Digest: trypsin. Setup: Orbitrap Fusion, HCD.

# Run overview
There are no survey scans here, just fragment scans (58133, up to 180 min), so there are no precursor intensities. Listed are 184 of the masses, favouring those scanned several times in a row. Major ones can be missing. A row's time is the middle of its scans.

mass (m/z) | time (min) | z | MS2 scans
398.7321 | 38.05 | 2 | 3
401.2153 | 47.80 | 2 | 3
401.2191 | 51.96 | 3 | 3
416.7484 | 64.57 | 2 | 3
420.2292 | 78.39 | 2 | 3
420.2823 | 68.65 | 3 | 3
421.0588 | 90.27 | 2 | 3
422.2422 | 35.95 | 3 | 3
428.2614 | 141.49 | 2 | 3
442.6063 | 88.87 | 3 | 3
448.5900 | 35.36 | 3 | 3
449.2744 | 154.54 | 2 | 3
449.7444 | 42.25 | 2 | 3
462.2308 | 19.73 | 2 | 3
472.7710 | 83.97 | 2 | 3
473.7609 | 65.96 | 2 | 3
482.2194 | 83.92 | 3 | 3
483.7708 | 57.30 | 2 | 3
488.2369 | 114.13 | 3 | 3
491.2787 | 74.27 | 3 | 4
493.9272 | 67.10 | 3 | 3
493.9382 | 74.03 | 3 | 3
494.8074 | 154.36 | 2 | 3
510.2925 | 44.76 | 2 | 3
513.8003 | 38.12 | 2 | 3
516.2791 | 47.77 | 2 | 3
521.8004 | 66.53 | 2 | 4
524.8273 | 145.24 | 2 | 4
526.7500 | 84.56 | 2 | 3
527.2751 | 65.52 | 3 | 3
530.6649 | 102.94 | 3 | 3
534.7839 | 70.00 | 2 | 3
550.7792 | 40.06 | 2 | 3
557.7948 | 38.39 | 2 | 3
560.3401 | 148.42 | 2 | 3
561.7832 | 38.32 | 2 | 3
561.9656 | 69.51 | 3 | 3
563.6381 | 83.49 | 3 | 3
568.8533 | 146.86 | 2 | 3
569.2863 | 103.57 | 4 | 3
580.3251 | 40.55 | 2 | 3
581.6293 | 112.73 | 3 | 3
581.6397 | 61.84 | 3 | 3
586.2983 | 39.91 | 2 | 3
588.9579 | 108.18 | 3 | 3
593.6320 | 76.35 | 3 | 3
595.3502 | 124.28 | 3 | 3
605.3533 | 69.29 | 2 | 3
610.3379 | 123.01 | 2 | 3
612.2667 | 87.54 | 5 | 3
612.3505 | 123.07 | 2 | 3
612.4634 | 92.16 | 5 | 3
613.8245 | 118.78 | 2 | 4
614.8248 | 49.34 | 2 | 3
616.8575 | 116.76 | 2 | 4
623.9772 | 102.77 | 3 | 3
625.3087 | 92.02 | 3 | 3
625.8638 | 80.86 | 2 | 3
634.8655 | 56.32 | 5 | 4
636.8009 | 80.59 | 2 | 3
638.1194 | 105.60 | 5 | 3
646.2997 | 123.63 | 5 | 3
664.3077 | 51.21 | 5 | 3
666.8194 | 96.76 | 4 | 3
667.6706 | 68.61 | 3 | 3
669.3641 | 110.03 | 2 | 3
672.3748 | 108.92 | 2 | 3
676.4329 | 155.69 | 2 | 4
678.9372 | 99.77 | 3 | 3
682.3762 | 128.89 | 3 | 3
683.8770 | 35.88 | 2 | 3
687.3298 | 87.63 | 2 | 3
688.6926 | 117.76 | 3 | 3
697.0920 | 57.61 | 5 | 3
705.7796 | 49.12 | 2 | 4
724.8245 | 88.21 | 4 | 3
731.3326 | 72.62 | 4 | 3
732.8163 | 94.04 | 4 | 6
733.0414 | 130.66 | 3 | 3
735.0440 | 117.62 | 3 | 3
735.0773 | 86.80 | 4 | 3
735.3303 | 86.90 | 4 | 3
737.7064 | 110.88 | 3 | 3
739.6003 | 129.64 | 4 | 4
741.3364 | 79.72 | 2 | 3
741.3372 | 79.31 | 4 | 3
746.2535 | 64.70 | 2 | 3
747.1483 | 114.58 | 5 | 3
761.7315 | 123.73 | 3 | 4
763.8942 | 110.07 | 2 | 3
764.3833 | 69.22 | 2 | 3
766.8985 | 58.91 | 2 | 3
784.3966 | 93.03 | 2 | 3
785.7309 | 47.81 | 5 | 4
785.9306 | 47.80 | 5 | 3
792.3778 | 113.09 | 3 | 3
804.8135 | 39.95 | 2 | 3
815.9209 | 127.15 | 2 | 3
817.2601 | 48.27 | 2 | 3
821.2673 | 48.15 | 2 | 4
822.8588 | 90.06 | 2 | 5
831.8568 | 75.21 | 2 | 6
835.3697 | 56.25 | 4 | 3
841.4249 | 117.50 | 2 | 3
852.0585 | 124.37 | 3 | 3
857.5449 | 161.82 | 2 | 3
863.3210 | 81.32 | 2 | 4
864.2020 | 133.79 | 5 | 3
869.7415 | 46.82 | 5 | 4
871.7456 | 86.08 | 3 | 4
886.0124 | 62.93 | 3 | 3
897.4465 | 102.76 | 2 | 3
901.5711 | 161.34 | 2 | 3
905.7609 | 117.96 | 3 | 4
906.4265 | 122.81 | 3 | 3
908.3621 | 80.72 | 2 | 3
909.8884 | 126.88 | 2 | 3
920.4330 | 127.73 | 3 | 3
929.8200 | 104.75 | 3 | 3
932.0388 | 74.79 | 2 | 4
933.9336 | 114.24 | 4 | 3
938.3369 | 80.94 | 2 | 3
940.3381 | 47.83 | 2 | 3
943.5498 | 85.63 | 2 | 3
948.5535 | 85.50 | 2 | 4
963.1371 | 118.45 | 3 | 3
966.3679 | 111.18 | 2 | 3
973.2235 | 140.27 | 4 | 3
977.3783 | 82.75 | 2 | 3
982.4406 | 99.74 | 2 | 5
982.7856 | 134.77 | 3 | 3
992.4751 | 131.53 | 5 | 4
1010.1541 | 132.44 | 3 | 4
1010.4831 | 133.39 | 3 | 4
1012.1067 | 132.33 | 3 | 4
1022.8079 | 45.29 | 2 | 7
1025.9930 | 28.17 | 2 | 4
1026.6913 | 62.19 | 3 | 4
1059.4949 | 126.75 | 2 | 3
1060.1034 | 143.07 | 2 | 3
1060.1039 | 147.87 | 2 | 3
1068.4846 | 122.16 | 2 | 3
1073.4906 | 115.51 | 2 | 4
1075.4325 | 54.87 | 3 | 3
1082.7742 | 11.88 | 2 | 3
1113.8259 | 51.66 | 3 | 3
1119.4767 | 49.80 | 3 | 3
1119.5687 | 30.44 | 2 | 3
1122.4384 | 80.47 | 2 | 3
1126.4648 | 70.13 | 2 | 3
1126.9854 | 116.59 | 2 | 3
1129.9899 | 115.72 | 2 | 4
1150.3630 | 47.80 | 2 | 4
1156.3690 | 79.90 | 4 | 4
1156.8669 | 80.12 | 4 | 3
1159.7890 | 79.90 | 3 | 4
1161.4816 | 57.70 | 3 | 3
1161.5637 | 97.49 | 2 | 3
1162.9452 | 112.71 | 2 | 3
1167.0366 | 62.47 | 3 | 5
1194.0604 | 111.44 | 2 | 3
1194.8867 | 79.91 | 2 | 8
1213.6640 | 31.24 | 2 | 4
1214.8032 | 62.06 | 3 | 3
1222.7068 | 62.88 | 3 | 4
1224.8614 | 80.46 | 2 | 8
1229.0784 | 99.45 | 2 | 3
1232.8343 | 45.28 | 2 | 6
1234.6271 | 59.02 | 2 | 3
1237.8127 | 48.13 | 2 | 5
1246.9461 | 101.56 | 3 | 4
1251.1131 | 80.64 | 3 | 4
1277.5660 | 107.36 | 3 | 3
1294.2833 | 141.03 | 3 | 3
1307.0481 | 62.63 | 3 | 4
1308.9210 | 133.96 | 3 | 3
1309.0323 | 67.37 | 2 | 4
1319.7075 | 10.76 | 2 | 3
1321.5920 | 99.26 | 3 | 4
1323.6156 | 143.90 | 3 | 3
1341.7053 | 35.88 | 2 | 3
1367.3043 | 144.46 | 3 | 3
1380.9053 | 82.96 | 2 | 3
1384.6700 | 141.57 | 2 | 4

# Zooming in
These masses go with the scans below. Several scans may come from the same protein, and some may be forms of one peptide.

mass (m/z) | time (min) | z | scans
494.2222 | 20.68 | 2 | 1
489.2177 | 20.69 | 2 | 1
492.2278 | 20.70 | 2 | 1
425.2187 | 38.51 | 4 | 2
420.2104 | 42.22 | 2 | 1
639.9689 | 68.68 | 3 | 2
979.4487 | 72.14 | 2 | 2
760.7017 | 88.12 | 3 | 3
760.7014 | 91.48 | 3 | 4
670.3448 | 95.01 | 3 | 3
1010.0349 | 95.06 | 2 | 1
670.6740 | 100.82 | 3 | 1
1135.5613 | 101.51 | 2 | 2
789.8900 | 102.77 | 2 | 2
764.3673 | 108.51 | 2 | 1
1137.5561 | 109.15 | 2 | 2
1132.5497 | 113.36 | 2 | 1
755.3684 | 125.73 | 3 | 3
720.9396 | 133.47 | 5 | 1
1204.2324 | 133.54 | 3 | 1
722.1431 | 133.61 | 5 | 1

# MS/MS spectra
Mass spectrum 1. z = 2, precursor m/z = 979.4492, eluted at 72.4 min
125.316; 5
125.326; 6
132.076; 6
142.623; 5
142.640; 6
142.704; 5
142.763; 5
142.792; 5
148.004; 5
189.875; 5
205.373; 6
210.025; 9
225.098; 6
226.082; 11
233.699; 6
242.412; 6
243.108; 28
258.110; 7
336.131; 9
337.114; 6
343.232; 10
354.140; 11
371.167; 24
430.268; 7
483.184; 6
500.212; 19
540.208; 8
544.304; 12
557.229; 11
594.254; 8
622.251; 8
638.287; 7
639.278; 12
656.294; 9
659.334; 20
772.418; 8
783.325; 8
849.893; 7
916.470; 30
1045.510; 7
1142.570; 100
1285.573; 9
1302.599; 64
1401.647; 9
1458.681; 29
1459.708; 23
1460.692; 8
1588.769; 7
Proposed peptide: NQQEGVC[Carbamidomethyl]PEGSIDNSPVK
How sure: very high
Identified fragments: 1142.57 is y11+ | 1302.60 is y12+ | 916.47 is y9+ | 1458.68 is y14+ | 243.11 is b2+ | 371.17 is b3+ | 659.33 is y6+ | 500.21 is b4+ | 639.28 is b6-NH3+ | 544.30 is y5+ | 557.23 is b5+ | 226.08 is b2-NH3+ | 354.14 is b3-NH3+ | 343.23 is y3+ | 1285.57 is y12-NH3+ | 656.29 is b6+ | 1401.65 is y13+ | 540.21 is b5-NH3+ | 772.42 is y7+ | 1045.51 is y10+ | 849.89 is y16-NH3++ | 638.29 is b6-H2O+ | 258.11 is int. QE | 430.27 is y4+ | 483.18 is b4-NH3+ | 225.10 is b2-H2O+

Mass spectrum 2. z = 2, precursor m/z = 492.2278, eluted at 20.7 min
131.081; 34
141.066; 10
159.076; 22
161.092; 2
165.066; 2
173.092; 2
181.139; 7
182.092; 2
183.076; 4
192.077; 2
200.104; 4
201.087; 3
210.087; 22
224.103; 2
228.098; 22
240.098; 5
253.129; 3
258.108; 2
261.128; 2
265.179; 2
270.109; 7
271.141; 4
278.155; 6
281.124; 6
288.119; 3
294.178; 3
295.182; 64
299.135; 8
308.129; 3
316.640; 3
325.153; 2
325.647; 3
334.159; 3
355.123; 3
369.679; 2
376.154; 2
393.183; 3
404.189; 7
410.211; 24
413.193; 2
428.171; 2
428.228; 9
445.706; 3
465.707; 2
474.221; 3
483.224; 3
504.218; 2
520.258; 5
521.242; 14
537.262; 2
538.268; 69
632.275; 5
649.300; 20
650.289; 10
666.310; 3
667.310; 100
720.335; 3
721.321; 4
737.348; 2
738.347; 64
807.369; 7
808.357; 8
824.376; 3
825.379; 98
Proposed peptide: GTSAEQDNR[Label:13C(6)]
How sure: very high
From: Serine/arginine repetitive matrix protein 1 (SRRM1, Q8IYB3)
Identified fragments: 667.31 is y5+ | 825.38 is y7+ | 538.27 is y4+ | 738.35 is y6+ | 295.18 is y2+ | 131.08 is a2+ | 410.21 is y3+ | 159.08 is b2+ | 228.10 is b3-H2O+ | 649.30 is y5-H2O+ | 521.24 is y4-NH3+ | 650.29 is y5-NH3+ | 141.07 is b2-H2O+ | 808.36 is y7-NH3+ | 299.14 is b4-H2O+ | 807.37 is y7-H2O+ | 181.14 is y1+ | 270.11 is int. SAE-H2O | 404.19 is y7-H2O++ | 278.16 is y2-NH3+ | 240.10 is int. EQ-H2O | 520.26 is y4-H2O+ | 721.32 is y6-NH3+ | 183.08 is int. AE-H2O | 483.22 is precursor-H2O++ | 288.12 is int. SAE | 393.18 is y3-NH3+ | 201.09 is int. AE | 334.16 is y5++ | 720.34 is y6-H2O+ | 325.65 is y5-NH3++ | 173.09 is int. AE-CO | 413.19 is y7++ | 258.11 is int. EQ | 325.15 is y5-H2O++ | 369.68 is y6++

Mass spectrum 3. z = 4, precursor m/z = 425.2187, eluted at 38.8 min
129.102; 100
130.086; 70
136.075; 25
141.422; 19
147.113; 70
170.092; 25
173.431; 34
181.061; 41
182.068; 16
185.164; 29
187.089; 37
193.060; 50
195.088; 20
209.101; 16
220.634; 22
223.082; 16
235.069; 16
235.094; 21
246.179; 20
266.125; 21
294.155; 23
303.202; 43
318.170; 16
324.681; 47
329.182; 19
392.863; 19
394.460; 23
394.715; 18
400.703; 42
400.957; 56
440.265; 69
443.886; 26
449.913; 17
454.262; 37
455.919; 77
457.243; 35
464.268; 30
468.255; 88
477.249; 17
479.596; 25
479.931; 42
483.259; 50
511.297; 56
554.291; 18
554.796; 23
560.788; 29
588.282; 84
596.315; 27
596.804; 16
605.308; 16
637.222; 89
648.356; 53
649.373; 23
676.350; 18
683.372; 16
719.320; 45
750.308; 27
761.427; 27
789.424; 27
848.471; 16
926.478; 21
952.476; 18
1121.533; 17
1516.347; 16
Proposed peptide: NM[Oxidation]ATRPYSIHAHGVK
How sure: very high
Identified fragments: 129.10 is y1-H2O+ | 455.92 is y12+++ | 130.09 is y1-NH3+ | 147.11 is y1+ | 440.27 is y4+ | 511.30 is y5+ | 648.36 is y6+ | 324.68 is y6++ | 303.20 is y3+ | 479.93 is y13+++ isotope | 479.60 is y13+++ | 136.08 is imm(Y) | 554.80 is y10++ | 294.16 is int. HGV | 220.63 is y4++ | 266.13 is int. AHG | 246.18 is y2+ | 683.37 is y12++ | 848.47 is y8+

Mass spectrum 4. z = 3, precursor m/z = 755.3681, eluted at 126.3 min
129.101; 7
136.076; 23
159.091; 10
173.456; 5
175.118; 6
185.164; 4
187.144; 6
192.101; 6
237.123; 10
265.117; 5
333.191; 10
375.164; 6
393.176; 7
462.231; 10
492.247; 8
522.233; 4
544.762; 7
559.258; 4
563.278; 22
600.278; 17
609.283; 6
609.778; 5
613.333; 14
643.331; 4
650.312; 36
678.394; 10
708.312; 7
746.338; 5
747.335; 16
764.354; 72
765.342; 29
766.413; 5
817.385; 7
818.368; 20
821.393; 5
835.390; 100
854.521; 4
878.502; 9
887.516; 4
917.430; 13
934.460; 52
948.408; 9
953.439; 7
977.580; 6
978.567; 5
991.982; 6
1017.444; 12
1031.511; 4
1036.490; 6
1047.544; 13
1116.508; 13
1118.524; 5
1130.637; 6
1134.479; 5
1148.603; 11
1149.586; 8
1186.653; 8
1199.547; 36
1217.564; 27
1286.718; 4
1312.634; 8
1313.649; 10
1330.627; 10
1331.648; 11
Proposed peptide: YTQVWSHDVTIVANSTEASR
How sure: very high
Identified fragments: 835.39 is y8+ | 764.35 is y7+ | 934.46 is y9+ | 650.31 is y6+ | 1199.55 is b10-H2O+ | 1217.56 is b10+ | 136.08 is imm(Y) | 563.28 is y5+ | 818.37 is y8-NH3+ | 600.28 is b10-H2O++ | 747.34 is b6-H2O+ | 917.43 is y9-NH3+ | 1116.51 is b9+ | 1047.54 is y10+ | 1017.44 is b8+ | 1148.60 is y11+ | 1330.63 is b11+ | 333.19 is y3+ | 462.23 is y4+ | 237.12 is a2+ | 1313.65 is b11-H2O+ isotope | 159.09 is imm(W) | 1312.63 is b11-H2O+ | 492.25 is b4+ | 393.18 is b3+ | 817.39 is y8-H2O+ | 1036.49 is b19-H2O++ | 991.98 is y18-NH3++ | 609.28 is b10++ | 375.16 is b3-H2O+ | 175.12 is y1+ | 265.12 is b2+ | 746.34 is y7-H2O+

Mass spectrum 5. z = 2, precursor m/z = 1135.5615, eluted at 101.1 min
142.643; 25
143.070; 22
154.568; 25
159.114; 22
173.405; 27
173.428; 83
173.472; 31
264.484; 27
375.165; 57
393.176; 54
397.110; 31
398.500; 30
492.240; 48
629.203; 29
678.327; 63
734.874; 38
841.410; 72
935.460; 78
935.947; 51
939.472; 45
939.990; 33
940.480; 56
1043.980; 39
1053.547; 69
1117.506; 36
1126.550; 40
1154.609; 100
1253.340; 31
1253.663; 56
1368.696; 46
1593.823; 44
Against scan 4, the neutral mass is about 6.03 Da heavier. Recurring here: scan 4's b3+ and b4+. Moved by the same mass: that scan's y8+ to 841.41, y9+ to 940.48, y10+ to 1053.55, y11+ to 1154.61.
Proposed peptide: YTQVWSHDVTIVANSTEASR[Label:13C(6)]
How sure: high
Identified fragments: 1154.61 is y11+ | 841.41 is y8+ | 1053.55 is y10+ | 678.33 is b5+ | 375.17 is b3-H2O+ | 1253.66 is y12+ | 940.48 is y9+ | 393.18 is b3+ | 492.24 is b4+ | 1368.70 is y13+ | 939.47 is y17++ | 1126.55 is precursor-H2O++

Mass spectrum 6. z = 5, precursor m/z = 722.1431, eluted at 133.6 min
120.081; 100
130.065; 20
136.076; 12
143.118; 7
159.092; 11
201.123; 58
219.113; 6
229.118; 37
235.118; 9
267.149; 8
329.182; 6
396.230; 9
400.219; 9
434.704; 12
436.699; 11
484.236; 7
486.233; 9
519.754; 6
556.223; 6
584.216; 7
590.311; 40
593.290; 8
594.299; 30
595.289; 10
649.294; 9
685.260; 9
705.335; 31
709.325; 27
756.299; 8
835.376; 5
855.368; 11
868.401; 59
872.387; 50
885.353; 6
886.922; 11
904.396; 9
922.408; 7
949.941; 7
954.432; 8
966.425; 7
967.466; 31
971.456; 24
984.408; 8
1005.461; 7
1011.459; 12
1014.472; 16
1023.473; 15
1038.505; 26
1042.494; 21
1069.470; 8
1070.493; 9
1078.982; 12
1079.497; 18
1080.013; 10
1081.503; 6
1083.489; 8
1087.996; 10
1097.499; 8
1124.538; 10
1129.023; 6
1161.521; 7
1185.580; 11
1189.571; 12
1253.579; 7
Proposed peptide: VEMEDAHTAVVGIPHGLDNW[Oxidation]SFFAVYDGHAGSR[Label:13C(6)]
How sure: low
Other contenders: VEMEDAHTAVVGIPH[Oxidation]GLDNWSFFAVYDGHAGSR[Label:13C(6)] (very low)
Localization is not certain.
Identified fragments (best match): 120.08 is imm(F) | 868.40 is y8+ | 201.12 is a2+ | 590.31 is y6+ | 229.12 is b2+ | 967.47 is y9+ | 705.34 is y7+ | 1038.51 is y10+ | 1079.50 is y19++ | 434.70 is y8++ | 136.08 is imm(Y) | 159.09 is imm(W) | 1185.58 is y11+ | 396.23 is y4+ | 235.12 is int. PH | 1070.49 is y19-H2O++ | 1083.49 is b10+ | 593.29 is y11++ | 984.41 is b9+ | 267.15 is y5++ | 484.24 is y9++ | 219.11 is int. FA | 1129.02 is b21-H2O++ | 519.75 is y10++

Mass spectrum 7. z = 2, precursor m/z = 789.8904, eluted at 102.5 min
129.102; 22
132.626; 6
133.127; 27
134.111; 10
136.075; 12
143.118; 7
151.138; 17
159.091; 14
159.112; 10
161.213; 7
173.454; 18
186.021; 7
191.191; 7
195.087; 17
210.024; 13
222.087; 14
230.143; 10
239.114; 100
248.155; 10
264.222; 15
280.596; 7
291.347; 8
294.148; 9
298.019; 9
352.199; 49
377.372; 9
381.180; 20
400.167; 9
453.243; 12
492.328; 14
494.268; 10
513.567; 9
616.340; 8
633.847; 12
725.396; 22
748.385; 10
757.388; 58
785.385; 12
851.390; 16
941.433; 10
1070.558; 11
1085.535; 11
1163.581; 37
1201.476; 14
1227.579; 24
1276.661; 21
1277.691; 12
Proposed peptide: THITNAFNWLSM[Oxidation]K
How sure: very high
Identified fragments: 239.11 is b2+ | 352.20 is b3+ | 1163.58 is y10-CH4SO+ | 1227.58 is y10+ | 129.10 is y1-H2O+ | 1276.66 is y11-CH4SO+ | 381.18 is y3+ | 159.09 is imm(W) | 785.39 is b7+ | 453.24 is b4+ | 494.27 is y4+ | 294.15 is y2+ | 616.34 is y5-CH4SO+

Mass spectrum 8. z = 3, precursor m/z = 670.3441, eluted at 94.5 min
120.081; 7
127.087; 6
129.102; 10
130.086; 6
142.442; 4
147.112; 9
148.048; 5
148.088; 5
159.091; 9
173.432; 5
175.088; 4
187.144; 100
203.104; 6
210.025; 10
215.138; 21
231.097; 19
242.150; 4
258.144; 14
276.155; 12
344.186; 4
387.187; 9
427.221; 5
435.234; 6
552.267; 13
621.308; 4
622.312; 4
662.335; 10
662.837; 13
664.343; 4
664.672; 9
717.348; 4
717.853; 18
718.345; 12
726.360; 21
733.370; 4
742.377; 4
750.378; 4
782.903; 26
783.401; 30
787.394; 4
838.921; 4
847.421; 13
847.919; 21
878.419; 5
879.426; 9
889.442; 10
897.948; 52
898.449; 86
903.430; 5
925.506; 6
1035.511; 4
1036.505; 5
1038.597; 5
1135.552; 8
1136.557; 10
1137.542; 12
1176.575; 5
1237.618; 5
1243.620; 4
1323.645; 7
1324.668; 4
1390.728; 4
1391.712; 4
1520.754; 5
Proposed peptide: TLTEIQSTADRQIFEEK
How sure: very high
Identified fragments: 187.14 is a2+ | 898.45 is y15++ isotope | 897.95 is y15++ | 783.40 is y13++ isotope | 782.90 is y13++ | 847.92 is y14++ isotope | 215.14 is b2+ | 726.36 is y12++ | 231.10 is int. TE | 717.85 is y12-NH3++ | 258.14 is y2-H2O+ | 847.42 is y14++ | 662.84 is y11++ isotope | 552.27 is y4+ | 276.16 is y2+ | 129.10 is y1-H2O+ | 889.44 is y15-NH3++ | 662.34 is y11++ | 387.19 is y3-H2O+ | 664.67 is precursor-NH3+++ | 147.11 is y1+ | 1323.65 is y11+ | 120.08 is imm(F) | 130.09 is y1-NH3+ | 203.10 is y3++ | 427.22 is b4-H2O+ | 664.34 is precursor-H2O+++ | 838.92 is y14-NH3++ | 717.35 is y12-H2O++ | 242.15 is int. IQ

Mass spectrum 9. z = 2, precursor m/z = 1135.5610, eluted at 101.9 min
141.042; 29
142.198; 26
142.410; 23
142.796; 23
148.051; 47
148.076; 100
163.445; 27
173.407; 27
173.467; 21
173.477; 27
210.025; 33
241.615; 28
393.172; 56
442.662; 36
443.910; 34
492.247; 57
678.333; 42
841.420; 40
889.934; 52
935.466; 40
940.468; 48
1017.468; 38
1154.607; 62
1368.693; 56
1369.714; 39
The same precursor as scan 5. The peaks in common include that scan's b3+, b4+, b5+, y8+, y9+, y11+ and y13+.
Proposed peptide: YTQVWSHDVTIVANSTEASR[Label:13C(6)]
How sure: high
Identified fragments: 1154.61 is y11+ | 492.25 is b4+ | 1368.69 is y13+ | 393.17 is b3+ | 889.93 is y16++ | 940.47 is y9+ | 678.33 is b5+ | 841.42 is y8+

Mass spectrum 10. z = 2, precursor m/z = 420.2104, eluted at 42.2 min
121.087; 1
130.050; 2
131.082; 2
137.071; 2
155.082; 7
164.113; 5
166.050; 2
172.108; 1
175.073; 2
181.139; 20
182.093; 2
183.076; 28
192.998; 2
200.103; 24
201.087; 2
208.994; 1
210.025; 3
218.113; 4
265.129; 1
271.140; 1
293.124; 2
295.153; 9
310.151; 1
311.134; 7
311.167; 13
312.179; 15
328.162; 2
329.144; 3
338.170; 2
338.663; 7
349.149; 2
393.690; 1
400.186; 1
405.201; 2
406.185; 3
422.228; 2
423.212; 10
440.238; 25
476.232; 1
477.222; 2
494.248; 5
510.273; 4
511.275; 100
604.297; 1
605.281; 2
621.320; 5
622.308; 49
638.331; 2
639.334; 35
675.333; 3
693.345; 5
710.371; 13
Proposed peptide: EAQAQHR
How sure: moderate
Identified fragments: 511.28 is y4+ | 622.31 is y5-NH3+ | 639.33 is y5+ | 183.08 is b2-H2O+ | 440.24 is y3+ | 200.10 is int. AQ | 312.18 is y2+ | 710.37 is y6+ | 423.21 is y3-NH3+ | 295.15 is y2-NH3+ | 311.13 is b3-H2O+ | 494.25 is y4-NH3+ | 693.35 is y6-NH3+ | 329.14 is b3+ | 422.23 is y3-H2O+ | 201.09 is b2+ | 328.16 is int. QAQ | 400.19 is b4+ | 172.11 is int. AQ-CO | 271.14 is int. AQA

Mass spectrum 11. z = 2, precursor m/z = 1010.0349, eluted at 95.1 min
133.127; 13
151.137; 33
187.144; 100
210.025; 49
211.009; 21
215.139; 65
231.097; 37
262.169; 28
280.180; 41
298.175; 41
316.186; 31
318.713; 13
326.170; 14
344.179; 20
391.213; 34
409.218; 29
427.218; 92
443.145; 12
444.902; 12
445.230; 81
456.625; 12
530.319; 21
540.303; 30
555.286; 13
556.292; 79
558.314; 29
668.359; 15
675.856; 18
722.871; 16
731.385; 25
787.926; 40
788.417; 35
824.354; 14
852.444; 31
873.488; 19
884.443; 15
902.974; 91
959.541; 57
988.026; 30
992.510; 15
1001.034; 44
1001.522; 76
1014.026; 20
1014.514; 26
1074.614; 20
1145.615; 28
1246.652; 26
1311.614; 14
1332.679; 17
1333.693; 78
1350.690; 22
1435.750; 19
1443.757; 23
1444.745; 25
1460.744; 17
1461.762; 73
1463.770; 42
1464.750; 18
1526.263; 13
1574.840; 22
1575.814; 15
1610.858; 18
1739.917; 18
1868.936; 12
Compared with scan 8, this peptide measures about 10.04 Da heavier. Recurring here: scan 8's b2+. Shifted by that mass, divided by the ion's charge: that scan's y11+ to 1333.69, y12++ to 731.39, y13++ to 787.93, y14++ to 852.44, y15++ to 902.97.
Proposed peptide: TLTEIQSTADR[Label:13C(6)]QIFEEK[Label:2H(4)]
How sure: very high
Identified fragments: 187.14 is a2+ | 427.22 is b4-H2O+ | 902.97 is y15++ | 445.23 is b4+ | 556.29 is y4+ | 1333.69 is y11+ | 1001.52 is precursor-NH3++ | 1461.76 is y12+ | 215.14 is b2+ | 959.54 is y7+ | 1001.03 is precursor-H2O++ | 1463.77 is b13+ | 280.18 is y2+ | 298.18 is b3-H2O+ | 787.93 is y13++ | 231.10 is int. TE | 391.21 is y3-H2O+ | 151.14 is y1+ | 316.19 is b3+ | 852.44 is y14++ | 540.30 is b5-H2O+ | 409.22 is y3+ | 558.31 is b5+ | 262.17 is y2-H2O+ | 1145.62 is y9+ | 1246.65 is y10+ | 1444.75 is y12-NH3+ | 731.39 is y12++ | 1443.76 is y12-H2O+ | 1350.69 is b12+ | 1574.84 is y13+ | 530.32 is a5+ | 344.18 is int. LTE | 1610.86 is b14+ | 1739.92 is b15+ | 675.86 is b12++ | 1332.68 is b12-H2O+ | 722.87 is y12-NH3++ | 668.36 is b6-H2O+ | 326.17 is int. LTE-H2O | 133.13 is y1-H2O+ | 1868.94 is b16+

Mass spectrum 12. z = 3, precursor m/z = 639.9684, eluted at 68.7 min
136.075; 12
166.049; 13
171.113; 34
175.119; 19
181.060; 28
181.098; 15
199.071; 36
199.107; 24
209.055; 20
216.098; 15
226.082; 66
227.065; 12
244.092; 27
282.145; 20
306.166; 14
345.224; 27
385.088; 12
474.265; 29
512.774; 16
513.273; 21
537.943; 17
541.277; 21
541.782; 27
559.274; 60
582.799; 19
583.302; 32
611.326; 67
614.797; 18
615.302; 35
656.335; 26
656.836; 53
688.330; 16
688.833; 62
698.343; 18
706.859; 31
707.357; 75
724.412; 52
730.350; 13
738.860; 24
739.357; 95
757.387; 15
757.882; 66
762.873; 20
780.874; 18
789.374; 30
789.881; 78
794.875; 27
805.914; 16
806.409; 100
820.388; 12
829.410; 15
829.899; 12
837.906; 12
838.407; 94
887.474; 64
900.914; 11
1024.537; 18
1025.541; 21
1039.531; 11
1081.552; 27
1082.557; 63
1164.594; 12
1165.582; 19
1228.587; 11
Proposed peptide: ENPTTFM[Oxidation]GHYLHEVAR
How sure: very high
Identified fragments: 611.33 is y5+ | 226.08 is b2-H2O+ | 887.47 is y7+ | 724.41 is y6+ | 706.86 is y12-CH4SO++ | 789.37 is y13++ | 474.27 is y4+ | 1081.55 is y9+ | 244.09 is b2+ | 345.22 is y3+ | 541.78 is y9++ isotope | 656.34 is y11-CH4SO++ | 738.86 is y12++ | 513.27 is y8++ isotope | 541.28 is y9++ | 1025.54 is y8+ isotope | 175.12 is y1+ | 582.80 is y10-CH4SO++ | 614.80 is y10++ | 1024.54 is y8+ | 780.87 is y13-NH3++ | 512.77 is y8++ | 688.33 is y11++ | 216.10 is a2+ | 306.17 is y5++ | 730.35 is y12-NH3++ | 227.07 is b2-NH3+ | 1164.59 is y10-CH4SO+ | 837.91 is y14++ | 136.08 is imm(Y) | 1228.59 is y10+

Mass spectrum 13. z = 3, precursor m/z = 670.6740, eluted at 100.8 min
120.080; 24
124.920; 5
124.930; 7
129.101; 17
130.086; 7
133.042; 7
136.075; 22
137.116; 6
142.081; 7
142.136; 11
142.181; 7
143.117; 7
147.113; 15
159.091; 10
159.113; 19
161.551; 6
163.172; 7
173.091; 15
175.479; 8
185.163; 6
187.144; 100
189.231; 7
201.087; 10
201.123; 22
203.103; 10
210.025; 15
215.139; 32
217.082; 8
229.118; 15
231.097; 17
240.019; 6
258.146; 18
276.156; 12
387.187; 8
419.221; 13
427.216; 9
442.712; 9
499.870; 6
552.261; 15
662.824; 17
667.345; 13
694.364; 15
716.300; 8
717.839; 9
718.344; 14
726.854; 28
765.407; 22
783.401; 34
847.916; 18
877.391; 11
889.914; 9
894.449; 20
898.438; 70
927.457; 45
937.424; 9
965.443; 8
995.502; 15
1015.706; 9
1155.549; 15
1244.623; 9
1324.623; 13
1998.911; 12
Compared with scan 8, the neutral mass is about 0.99 Da heavier. Recurring here: that scan's b2+, y1+, y2+, y3++ and y4+. Moved by the same mass, divided by the ion's charge: that scan's y11++ to 662.82, y12++ to 726.85, y13++ to 783.40, y14++ to 847.92, y15++ to 898.44.
Proposed peptide: TLTEIQSTADRQ[Deamidated]IFEEK
How sure: high
Identified fragments: 187.14 is a2+ | 898.44 is y15++ | 783.40 is y13++ | 215.14 is b2+ | 726.85 is y12++ | 120.08 is imm(F) | 258.15 is y2-H2O+ | 847.92 is y14++ | 231.10 is int. TE | 662.82 is y11++ | 129.10 is y1-H2O+ | 173.09 is int. TA | 552.26 is y4+ | 147.11 is y1+ | 718.34 is y12-NH3++ | 276.16 is y2+ | 203.10 is y3++ | 717.84 is y12-H2O++ | 427.22 is b4-H2O+ | 387.19 is y3-H2O+ | 130.09 is y1-NH3+

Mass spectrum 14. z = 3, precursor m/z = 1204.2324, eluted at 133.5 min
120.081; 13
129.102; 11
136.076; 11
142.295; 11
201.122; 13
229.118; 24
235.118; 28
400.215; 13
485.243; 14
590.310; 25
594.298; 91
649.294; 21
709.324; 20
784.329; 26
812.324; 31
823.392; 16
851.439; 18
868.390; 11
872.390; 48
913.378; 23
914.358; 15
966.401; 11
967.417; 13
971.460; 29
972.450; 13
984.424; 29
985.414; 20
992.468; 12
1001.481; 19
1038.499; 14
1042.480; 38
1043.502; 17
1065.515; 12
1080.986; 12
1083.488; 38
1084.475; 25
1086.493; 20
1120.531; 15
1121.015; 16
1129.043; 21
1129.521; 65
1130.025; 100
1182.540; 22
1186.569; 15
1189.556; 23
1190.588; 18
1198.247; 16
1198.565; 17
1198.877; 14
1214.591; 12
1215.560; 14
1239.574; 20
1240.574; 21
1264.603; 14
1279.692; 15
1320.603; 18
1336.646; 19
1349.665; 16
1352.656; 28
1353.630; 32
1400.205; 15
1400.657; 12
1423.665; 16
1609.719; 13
Proposed peptide: VEMEDAHTAVVGIPHGLDNW[Oxidation]SFFAVYDGHAGSR[Label:13C(6)15N(4)]
How sure: low
Other contenders: VEMEDAHTAVVGIPH[Oxidation]GLDNWSFFAVYDGHAGSR[Label:13C(6)15N(4)] (very low); VEMEDAHTAVVGIP[Oxidation]HGLDNWSFFAVYDGHAGSR[Label:13C(6)15N(4)] (very low)
Localization is not certain.
Identified fragments (best match): 1130.03 is y20++ | 594.30 is y6+ | 1129.52 is b21-NH3++ | 872.39 is y8+ | 1083.49 is b10+ | 1042.48 is y10+ | 812.32 is b7+ | 971.46 is y9+ | 984.42 is b9+ | 235.12 is int. PH | 1352.66 is b13+ | 784.33 is a7+ | 229.12 is b2+ | 913.38 is b8+ | 1189.56 is y11+ | 1182.54 is b11+ | 1240.57 is b12+ isotope | 1129.04 is b21-H2O++ | 1239.57 is b12+ | 709.32 is y7+ | 1336.65 is y12+ | 1320.60 is b24++ | 1198.57 is precursor-NH3+++ | 1198.25 is precursor-H2O+++ | 1121.02 is y20-H2O++ | 1349.67 is y25++ | 1423.67 is y13+ | 1400.21 is y26++ | 1186.57 is y21++ | 1264.60 is y23++ | 400.22 is y4+ | 120.08 is imm(F) | 201.12 is a2+ | 966.40 is b9-H2O+ | 136.08 is imm(Y)

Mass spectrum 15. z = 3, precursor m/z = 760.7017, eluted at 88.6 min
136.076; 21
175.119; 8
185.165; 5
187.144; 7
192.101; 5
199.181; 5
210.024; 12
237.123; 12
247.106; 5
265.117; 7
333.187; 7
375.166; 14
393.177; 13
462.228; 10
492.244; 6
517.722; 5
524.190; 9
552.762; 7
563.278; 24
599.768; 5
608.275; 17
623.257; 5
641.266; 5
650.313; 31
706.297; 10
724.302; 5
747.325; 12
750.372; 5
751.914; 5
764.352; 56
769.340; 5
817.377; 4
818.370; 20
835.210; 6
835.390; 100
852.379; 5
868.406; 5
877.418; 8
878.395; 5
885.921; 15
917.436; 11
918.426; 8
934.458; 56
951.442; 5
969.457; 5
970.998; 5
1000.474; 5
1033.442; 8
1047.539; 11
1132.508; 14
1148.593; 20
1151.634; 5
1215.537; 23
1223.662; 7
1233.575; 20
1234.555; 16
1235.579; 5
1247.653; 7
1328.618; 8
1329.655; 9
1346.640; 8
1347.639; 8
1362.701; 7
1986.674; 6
Against scan 4, the neutral mass is about 16.00 Da heavier. Shared peaks include scan 4's y4+, y5+, y6+, y7+, y8+, y9+, y10+ and y11+. Moved by the same mass: that scan's b8+ to 1033.44, b9+ to 1132.51, b11+ to 1346.64.
Proposed peptide: YTQVW[Oxidation]SHDVTIVANSTEASR
How sure: moderate
Identified fragments: 835.39 is y8+ | 764.35 is y7+ | 934.46 is y9+ | 650.31 is y6+ | 563.28 is y5+ | 1215.54 is b10-H2O+ | 136.08 is imm(Y) | 1148.59 is y11+ | 818.37 is y8-NH3+ | 608.28 is b10-H2O++ | 885.92 is y16-H2O++ | 375.17 is b3-H2O+ | 1132.51 is b9+ | 393.18 is b3+ | 747.33 is y7-NH3+ | 237.12 is a2+ | 917.44 is y9-NH3+ | 1047.54 is y10+ | 462.23 is y4+ | 175.12 is y1+ | 1347.64 is b11+ isotope | 1346.64 is b11+ | 1328.62 is b11-H2O+ | 1033.44 is b8+ | 333.19 is y3+ | 1247.65 is y12+ | 265.12 is b2+ | 1362.70 is y13+ | 492.24 is b4+ | 247.11 is b2-H2O+ | 750.37 is y14++ | 817.38 is y8-H2O+

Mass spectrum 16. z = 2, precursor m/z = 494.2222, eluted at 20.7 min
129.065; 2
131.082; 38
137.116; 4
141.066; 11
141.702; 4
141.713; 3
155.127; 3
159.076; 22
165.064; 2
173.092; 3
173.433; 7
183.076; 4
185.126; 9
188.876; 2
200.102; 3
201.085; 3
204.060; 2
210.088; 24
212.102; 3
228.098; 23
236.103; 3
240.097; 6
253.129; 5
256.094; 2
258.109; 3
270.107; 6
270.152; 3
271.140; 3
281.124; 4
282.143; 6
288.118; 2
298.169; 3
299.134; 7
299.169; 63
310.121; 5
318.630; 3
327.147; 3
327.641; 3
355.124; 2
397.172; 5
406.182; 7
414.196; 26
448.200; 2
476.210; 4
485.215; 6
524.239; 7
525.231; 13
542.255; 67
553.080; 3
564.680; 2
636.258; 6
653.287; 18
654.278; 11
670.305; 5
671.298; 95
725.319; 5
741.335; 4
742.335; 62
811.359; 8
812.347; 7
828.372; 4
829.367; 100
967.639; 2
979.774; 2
Against scan 2, the neutral mass is about 3.99 Da heavier. The peaks in common include that scan's b2+. Shifted by that mass: that scan's y1+ to 185.13, y2+ to 299.17, y3+ to 414.20, y4+ to 542.26, y5+ to 671.30.
Proposed peptide: GTSAEQDNR[Label:13C(6)15N(4)]
How sure: very high
From: Serine/arginine repetitive matrix protein 1 (SRRM1, Q8IYB3)
Identified fragments: 829.37 is y7+ | 671.30 is y5+ | 542.26 is y4+ | 299.17 is y2+ | 742.34 is y6+ | 131.08 is a2+ | 414.20 is y3+ | 228.10 is b3-H2O+ | 159.08 is b2+ | 653.29 is y5-H2O+ | 525.23 is y4-NH3+ | 141.07 is b2-H2O+ | 185.13 is y1+ | 811.36 is y7-H2O+ | 812.35 is y7-NH3+ | 524.24 is y4-H2O+ | 299.13 is b4-H2O+ | 406.18 is y7-H2O++ | 485.22 is precursor-H2O++ | 282.14 is y2-NH3+ | 240.10 is int. EQ-H2O | 270.11 is int. SAE-H2O | 397.17 is y3-NH3+ | 183.08 is int. AE-H2O | 173.09 is int. AE-CO | 201.09 is int. AE | 327.15 is y5-H2O++ | 258.11 is int. EQ | 327.64 is y5-NH3++ | 288.12 is int. SAE

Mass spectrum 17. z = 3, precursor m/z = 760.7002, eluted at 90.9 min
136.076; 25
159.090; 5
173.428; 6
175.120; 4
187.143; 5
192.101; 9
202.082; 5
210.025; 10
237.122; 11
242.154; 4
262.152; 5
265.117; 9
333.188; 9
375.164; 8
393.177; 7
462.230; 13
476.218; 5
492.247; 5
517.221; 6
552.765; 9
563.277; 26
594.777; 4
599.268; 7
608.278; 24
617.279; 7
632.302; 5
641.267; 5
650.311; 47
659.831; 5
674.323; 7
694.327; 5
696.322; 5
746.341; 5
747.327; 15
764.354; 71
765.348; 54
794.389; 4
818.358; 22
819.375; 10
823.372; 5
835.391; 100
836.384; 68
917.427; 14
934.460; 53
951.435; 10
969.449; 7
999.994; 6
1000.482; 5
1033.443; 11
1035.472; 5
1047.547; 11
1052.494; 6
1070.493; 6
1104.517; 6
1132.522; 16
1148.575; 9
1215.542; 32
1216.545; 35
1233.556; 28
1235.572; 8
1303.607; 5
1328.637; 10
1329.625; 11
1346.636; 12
Relative to scan 4, this peptide measures about 16.00 Da heavier. Shared peaks include that scan's y3+, y4+, y5+, y6+, y7+, y8+, y9+ and y10+. Moved by the same mass, divided by the ion's charge: that scan's b8+ to 1033.44, b9+ to 1132.52, b10+ to 1233.56, b10++ to 617.28, b11+ to 1346.64.
Proposed peptide: YTQVW[Oxidation]SHDVTIVANSTEASR
How sure: moderate
Other contenders: YTQVWSH[Oxidation]DVTIVANSTEASR (very low)
Localization is not certain.
Identified fragments (best match): 835.39 is y8+ | 764.35 is y7+ | 934.46 is y9+ | 650.31 is y6+ | 1216.55 is b10-NH3+ | 1215.54 is b10-H2O+ | 1233.56 is b10+ | 563.28 is y5+ | 136.08 is imm(Y) | 608.28 is b10-H2O++ | 818.36 is y8-NH3+ | 1132.52 is b9+ | 747.33 is y7-NH3+ | 917.43 is y9-NH3+ | 462.23 is y4+ | 1346.64 is b11+ | 1047.55 is y10+ | 1329.63 is b11-NH3+ | 237.12 is a2+ | 1033.44 is b8+ | 1328.64 is b11-H2O+ | 265.12 is b2+ | 333.19 is y3+ | 1148.58 is y11+ | 375.16 is b3-H2O+ | 617.28 is b10++ | 393.18 is b3+ | 517.22 is b8++ | 1104.52 is a9+ | 999.99 is y18-NH3++ | 202.08 is int. NS | 492.25 is b4+ | 632.30 is y6-H2O+ | 694.33 is b5+ | 262.15 is y2+ | 746.34 is y7-H2O+ | 159.09 is imm(W) | 175.12 is y1+

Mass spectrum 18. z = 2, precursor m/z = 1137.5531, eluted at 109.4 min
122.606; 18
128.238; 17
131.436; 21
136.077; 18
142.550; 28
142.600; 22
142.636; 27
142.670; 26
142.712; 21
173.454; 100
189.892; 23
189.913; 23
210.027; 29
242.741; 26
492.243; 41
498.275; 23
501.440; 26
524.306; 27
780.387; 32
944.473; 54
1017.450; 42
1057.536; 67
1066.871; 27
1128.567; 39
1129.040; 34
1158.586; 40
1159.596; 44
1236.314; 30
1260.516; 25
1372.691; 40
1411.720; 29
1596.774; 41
Relative to scan 4, the neutral mass is about 10.01 Da heavier. Recurring here: scan 4's b4+ and b8+. Moved by the same mass: scan 4's y9+ to 944.47, y10+ to 1057.54.
Proposed peptide: YTQVWSHDVTIVANSTEASR[Label:13C(6)15N(4)]
How sure: high
Identified fragments: 1057.54 is y10+ | 944.47 is y9+ | 1159.60 is y11+ isotope | 1017.45 is b8+ | 1596.77 is y15+ | 492.24 is b4+ | 1158.59 is y11+ | 1372.69 is y13+ | 1128.57 is precursor-H2O++ | 1129.04 is precursor-NH3++ | 1411.72 is b12-H2O+ | 136.08 is imm(Y)

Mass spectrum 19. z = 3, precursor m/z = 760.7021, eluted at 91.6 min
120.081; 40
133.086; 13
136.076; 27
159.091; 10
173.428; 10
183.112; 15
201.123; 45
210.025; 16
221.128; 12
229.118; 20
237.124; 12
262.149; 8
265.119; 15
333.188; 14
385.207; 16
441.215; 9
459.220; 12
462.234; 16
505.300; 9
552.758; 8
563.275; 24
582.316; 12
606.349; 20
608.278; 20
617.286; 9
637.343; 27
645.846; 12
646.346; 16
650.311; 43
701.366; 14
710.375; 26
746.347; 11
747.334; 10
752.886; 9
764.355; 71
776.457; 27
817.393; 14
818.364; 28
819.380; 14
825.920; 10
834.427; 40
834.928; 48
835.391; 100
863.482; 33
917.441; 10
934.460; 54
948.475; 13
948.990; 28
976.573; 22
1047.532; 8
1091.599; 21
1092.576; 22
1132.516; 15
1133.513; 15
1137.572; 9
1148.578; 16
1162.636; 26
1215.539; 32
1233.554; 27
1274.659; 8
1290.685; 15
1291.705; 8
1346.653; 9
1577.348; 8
Compared with scan 4, this peptide measures about 16.00 Da heavier. The peaks in common include that scan's y4+, y5+, y6+, y7+, y8+, y9+, y10+ and y11+. Moved by the same mass, divided by the ion's charge: that scan's b9+ to 1132.52, b10+ to 1233.55, b10++ to 617.29, b11+ to 1346.65.
Proposed peptide: YTQVW[Oxidation]SHDVTIVANSTEASR
How sure: moderate
Other contenders: YTQVWSH[Oxidation]DVTIVANSTEASR (very low)
Localization is not certain.
Identified fragments (best match): 835.39 is y8+ | 764.36 is y7+ | 934.46 is y9+ | 201.12 is int. VT | 650.31 is y6+ | 1215.54 is b10-H2O+ | 818.36 is y8-NH3+ | 136.08 is imm(Y) | 1233.55 is b10+ | 563.28 is y5+ | 608.28 is b10-H2O++ | 1148.58 is y11+ | 462.23 is y4+ | 265.12 is b2+ | 1133.51 is b9+ isotope | 1132.52 is b9+ | 183.11 is int. VT-H2O | 333.19 is y3+ | 817.39 is y8-H2O+ | 459.22 is y9-NH3++ | 237.12 is a2+ | 746.35 is y7-H2O+ | 159.09 is imm(W) | 917.44 is y9-NH3+ | 747.33 is y7-NH3+ | 1346.65 is b11+ | 617.29 is b10++ | 262.15 is y2+ | 1047.53 is y10+

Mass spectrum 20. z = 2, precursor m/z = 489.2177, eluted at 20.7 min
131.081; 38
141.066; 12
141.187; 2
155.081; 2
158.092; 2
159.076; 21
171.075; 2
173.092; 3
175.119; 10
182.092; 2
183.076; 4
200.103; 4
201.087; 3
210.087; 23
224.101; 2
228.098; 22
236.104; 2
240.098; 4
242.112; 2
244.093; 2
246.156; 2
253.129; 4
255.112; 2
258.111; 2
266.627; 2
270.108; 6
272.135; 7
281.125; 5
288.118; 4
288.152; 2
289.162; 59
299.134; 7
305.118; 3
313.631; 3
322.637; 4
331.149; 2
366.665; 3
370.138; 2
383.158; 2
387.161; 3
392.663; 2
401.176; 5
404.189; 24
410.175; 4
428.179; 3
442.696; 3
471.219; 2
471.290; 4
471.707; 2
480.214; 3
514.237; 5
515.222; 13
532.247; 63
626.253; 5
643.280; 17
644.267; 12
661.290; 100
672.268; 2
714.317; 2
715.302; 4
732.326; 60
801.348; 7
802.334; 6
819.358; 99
Relative to scan 2, the neutral mass is about 6.02 Da lighter. Recurring here: that scan's b2+. Shifted by that mass: that scan's y1+ to 175.12, y2+ to 289.16, y3+ to 404.19, y4+ to 532.25, y5+ to 661.29.
Proposed peptide: GTSAEQDNR
How sure: very high
From: Serine/arginine repetitive matrix protein 1 (SRRM1, Q8IYB3)
Identified fragments: 661.29 is y5+ | 819.36 is y7+ | 532.25 is y4+ | 732.33 is y6+ | 289.16 is y2+ | 131.08 is a2+ | 404.19 is y3+ | 228.10 is b3-H2O+ | 159.08 is b2+ | 643.28 is y5-H2O+ | 515.22 is y4-NH3+ | 644.27 is y5-NH3+ | 141.07 is b2-H2O+ | 175.12 is y1+ | 801.35 is y7-H2O+ | 299.13 is b4-H2O+ | 272.14 is y2-NH3+ | 270.11 is int. SAE-H2O | 802.33 is y7-NH3+ | 514.24 is y4-H2O+ | 401.18 is y7-H2O++ | 715.30 is y6-NH3+ | 183.08 is int. AE-H2O | 322.64 is y5-NH3++ | 288.12 is int. SAE | 480.21 is precursor-H2O++ | 173.09 is int. AE-CO | 387.16 is y3-NH3+ | 428.18 is b5-H2O+ | 201.09 is int. AE | 366.67 is y6++ | 244.09 is int. QD | 266.63 is y4++ | 714.32 is y6-H2O+ | 258.11 is y4-NH3++ | 158.09 is y1-NH3+ | 331.15 is y5++

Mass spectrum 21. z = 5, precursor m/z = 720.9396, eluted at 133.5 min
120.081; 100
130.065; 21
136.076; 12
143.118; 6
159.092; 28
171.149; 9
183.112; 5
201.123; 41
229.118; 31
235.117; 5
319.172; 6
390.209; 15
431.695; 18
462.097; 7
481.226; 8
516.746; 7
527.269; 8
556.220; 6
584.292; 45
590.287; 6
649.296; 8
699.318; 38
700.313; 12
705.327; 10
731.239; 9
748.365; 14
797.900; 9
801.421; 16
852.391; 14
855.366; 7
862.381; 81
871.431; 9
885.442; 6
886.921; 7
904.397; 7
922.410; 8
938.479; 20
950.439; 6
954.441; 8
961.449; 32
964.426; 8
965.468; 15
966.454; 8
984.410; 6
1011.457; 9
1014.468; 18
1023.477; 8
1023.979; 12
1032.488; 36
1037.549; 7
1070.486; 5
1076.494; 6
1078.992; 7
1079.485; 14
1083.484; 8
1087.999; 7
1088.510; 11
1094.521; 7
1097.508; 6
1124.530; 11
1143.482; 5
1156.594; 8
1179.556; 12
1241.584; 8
Proposed peptide: VEMEDAHTAVVGIPHGLEDWSFFAVYDGHAGSR picked at isotope +1
How sure: high
From: Protein phosphatase 1B (PPM1B, O75688)
Identified fragments: 120.08 is imm(F) | 862.38 is y8+ | 584.29 is y6+ | 201.12 is a2+ | 699.32 is y7+ | 1032.49 is y10+ | 961.45 is y9+ | 229.12 is b2+ | 159.09 is imm(W) | 1014.47 is y10-H2O+ | 431.70 is y8++ | 390.21 is y4+ | 1179.56 is y11+ | 136.08 is imm(Y) | 1124.53 is y20++ | 481.23 is y9++ | 1083.48 is b10+ | 649.30 is int. PHGLED | 922.41 is y16++ | 527.27 is y5+ | 516.75 is y10++ | 1094.52 is b30+++ | 319.17 is y3+ | 590.29 is y11++ | 984.41 is b9+

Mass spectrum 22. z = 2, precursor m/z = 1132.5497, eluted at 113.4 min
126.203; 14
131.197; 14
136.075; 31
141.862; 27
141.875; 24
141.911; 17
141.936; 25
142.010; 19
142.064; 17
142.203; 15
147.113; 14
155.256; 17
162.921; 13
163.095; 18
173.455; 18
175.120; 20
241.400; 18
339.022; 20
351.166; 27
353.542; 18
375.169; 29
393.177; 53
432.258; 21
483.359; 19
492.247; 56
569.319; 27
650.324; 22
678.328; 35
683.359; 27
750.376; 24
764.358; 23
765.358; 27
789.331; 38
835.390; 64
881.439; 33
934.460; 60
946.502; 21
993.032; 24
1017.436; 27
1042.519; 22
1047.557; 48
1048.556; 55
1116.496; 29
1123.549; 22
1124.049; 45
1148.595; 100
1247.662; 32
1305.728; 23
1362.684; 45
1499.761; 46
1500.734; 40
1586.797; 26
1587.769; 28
The same neutral mass as scan 4, in a different charge state, but 13 min earlier. The peaks in common include scan 4's b8+, b9+, y1+, y7+, y8+, y9+, y10+ and y11+.
Proposed peptide: YTQVWSHDVTIVANSTEASR
How sure: very high
Identified fragments: 1148.60 is y11+ | 835.39 is y8+ | 934.46 is y9+ | 492.25 is b4+ | 1048.56 is y10+ isotope | 393.18 is b3+ | 1047.56 is y10+ | 1499.76 is y14+ | 1124.05 is precursor-NH3++ | 1362.68 is y13+ | 1500.73 is b13+ | 678.33 is b5+ | 1247.66 is y12+ | 136.08 is imm(Y) | 375.17 is b3-H2O+ | 1116.50 is b9+ | 765.36 is b6+ | 1017.44 is b8+ | 1586.80 is y15+ | 750.38 is y14++ | 764.36 is y7+ | 1123.55 is precursor-H2O++ | 1042.52 is y19-NH3++ | 175.12 is y1+

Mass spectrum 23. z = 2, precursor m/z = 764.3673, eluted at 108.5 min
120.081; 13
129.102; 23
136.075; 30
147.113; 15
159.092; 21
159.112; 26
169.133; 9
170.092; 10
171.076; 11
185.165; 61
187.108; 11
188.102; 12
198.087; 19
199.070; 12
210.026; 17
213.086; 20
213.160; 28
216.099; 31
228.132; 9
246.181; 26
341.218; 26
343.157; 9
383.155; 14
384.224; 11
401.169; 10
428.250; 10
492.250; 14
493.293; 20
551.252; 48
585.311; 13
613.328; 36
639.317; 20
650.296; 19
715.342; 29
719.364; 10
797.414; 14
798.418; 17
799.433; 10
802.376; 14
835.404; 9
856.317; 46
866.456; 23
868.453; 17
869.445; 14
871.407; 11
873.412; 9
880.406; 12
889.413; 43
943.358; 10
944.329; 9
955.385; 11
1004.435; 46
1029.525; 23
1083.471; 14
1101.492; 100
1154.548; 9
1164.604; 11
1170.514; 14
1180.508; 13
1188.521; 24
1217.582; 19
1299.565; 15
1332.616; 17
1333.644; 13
Proposed peptide: no reliable match

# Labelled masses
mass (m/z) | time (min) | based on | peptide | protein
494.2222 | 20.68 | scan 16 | GTSAEQDNR[Label:13C(6)15N(4)] | SRRM1
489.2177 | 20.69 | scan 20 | GTSAEQDNR | SRRM1
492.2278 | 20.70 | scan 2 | GTSAEQDNR[Label:13C(6)] | SRRM1
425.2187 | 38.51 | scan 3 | NM[Oxidation]ATRPYSIHAHGVK | -
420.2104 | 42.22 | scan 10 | EAQAQHR (uncertain) | -
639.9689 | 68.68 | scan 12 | ENPTTFM[Oxidation]GHYLHEVAR | -
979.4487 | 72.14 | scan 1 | NQQEGVC[Carbamidomethyl]PEGSIDNSPVK | -
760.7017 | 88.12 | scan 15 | YTQVW[Oxidation]SHDVTIVANSTEASR (uncertain) | -
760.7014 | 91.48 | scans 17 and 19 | YTQVW[Oxidation]SHDVTIVANSTEASR (uncertain) | -
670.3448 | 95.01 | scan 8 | TLTEIQSTADRQIFEEK | -
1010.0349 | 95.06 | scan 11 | TLTEIQSTADR[Label:13C(6)]QIFEEK[Label:2H(4)] | -
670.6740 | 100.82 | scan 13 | TLTEIQSTADRQ[Deamidated]IFEEK | -
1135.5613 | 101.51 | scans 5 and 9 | YTQVWSHDVTIVANSTEASR[Label:13C(6)] | -
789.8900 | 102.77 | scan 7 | THITNAFNWLSM[Oxidation]K | -
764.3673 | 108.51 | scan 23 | not assigned | -
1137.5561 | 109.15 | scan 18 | YTQVWSHDVTIVANSTEASR[Label:13C(6)15N(4)] | -
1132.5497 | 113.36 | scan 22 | YTQVWSHDVTIVANSTEASR | -
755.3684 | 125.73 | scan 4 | YTQVWSHDVTIVANSTEASR | -
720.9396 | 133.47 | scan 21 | VEMEDAHTAVVGIPHGLEDWSFFAVYDGHAGSR picked at isotope +1 | PPM1B
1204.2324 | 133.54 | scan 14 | VEMEDAHTAVVGIPHGLDNW[Oxidation]SFFAVYDGHAGSR[Label:13C(6)15N(4)] (site uncertain) | -
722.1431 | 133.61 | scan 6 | VEMEDAHTAVVGIPHGLDNW[Oxidation]SFFAVYDGHAGSR[Label:13C(6)] (site uncertain) | -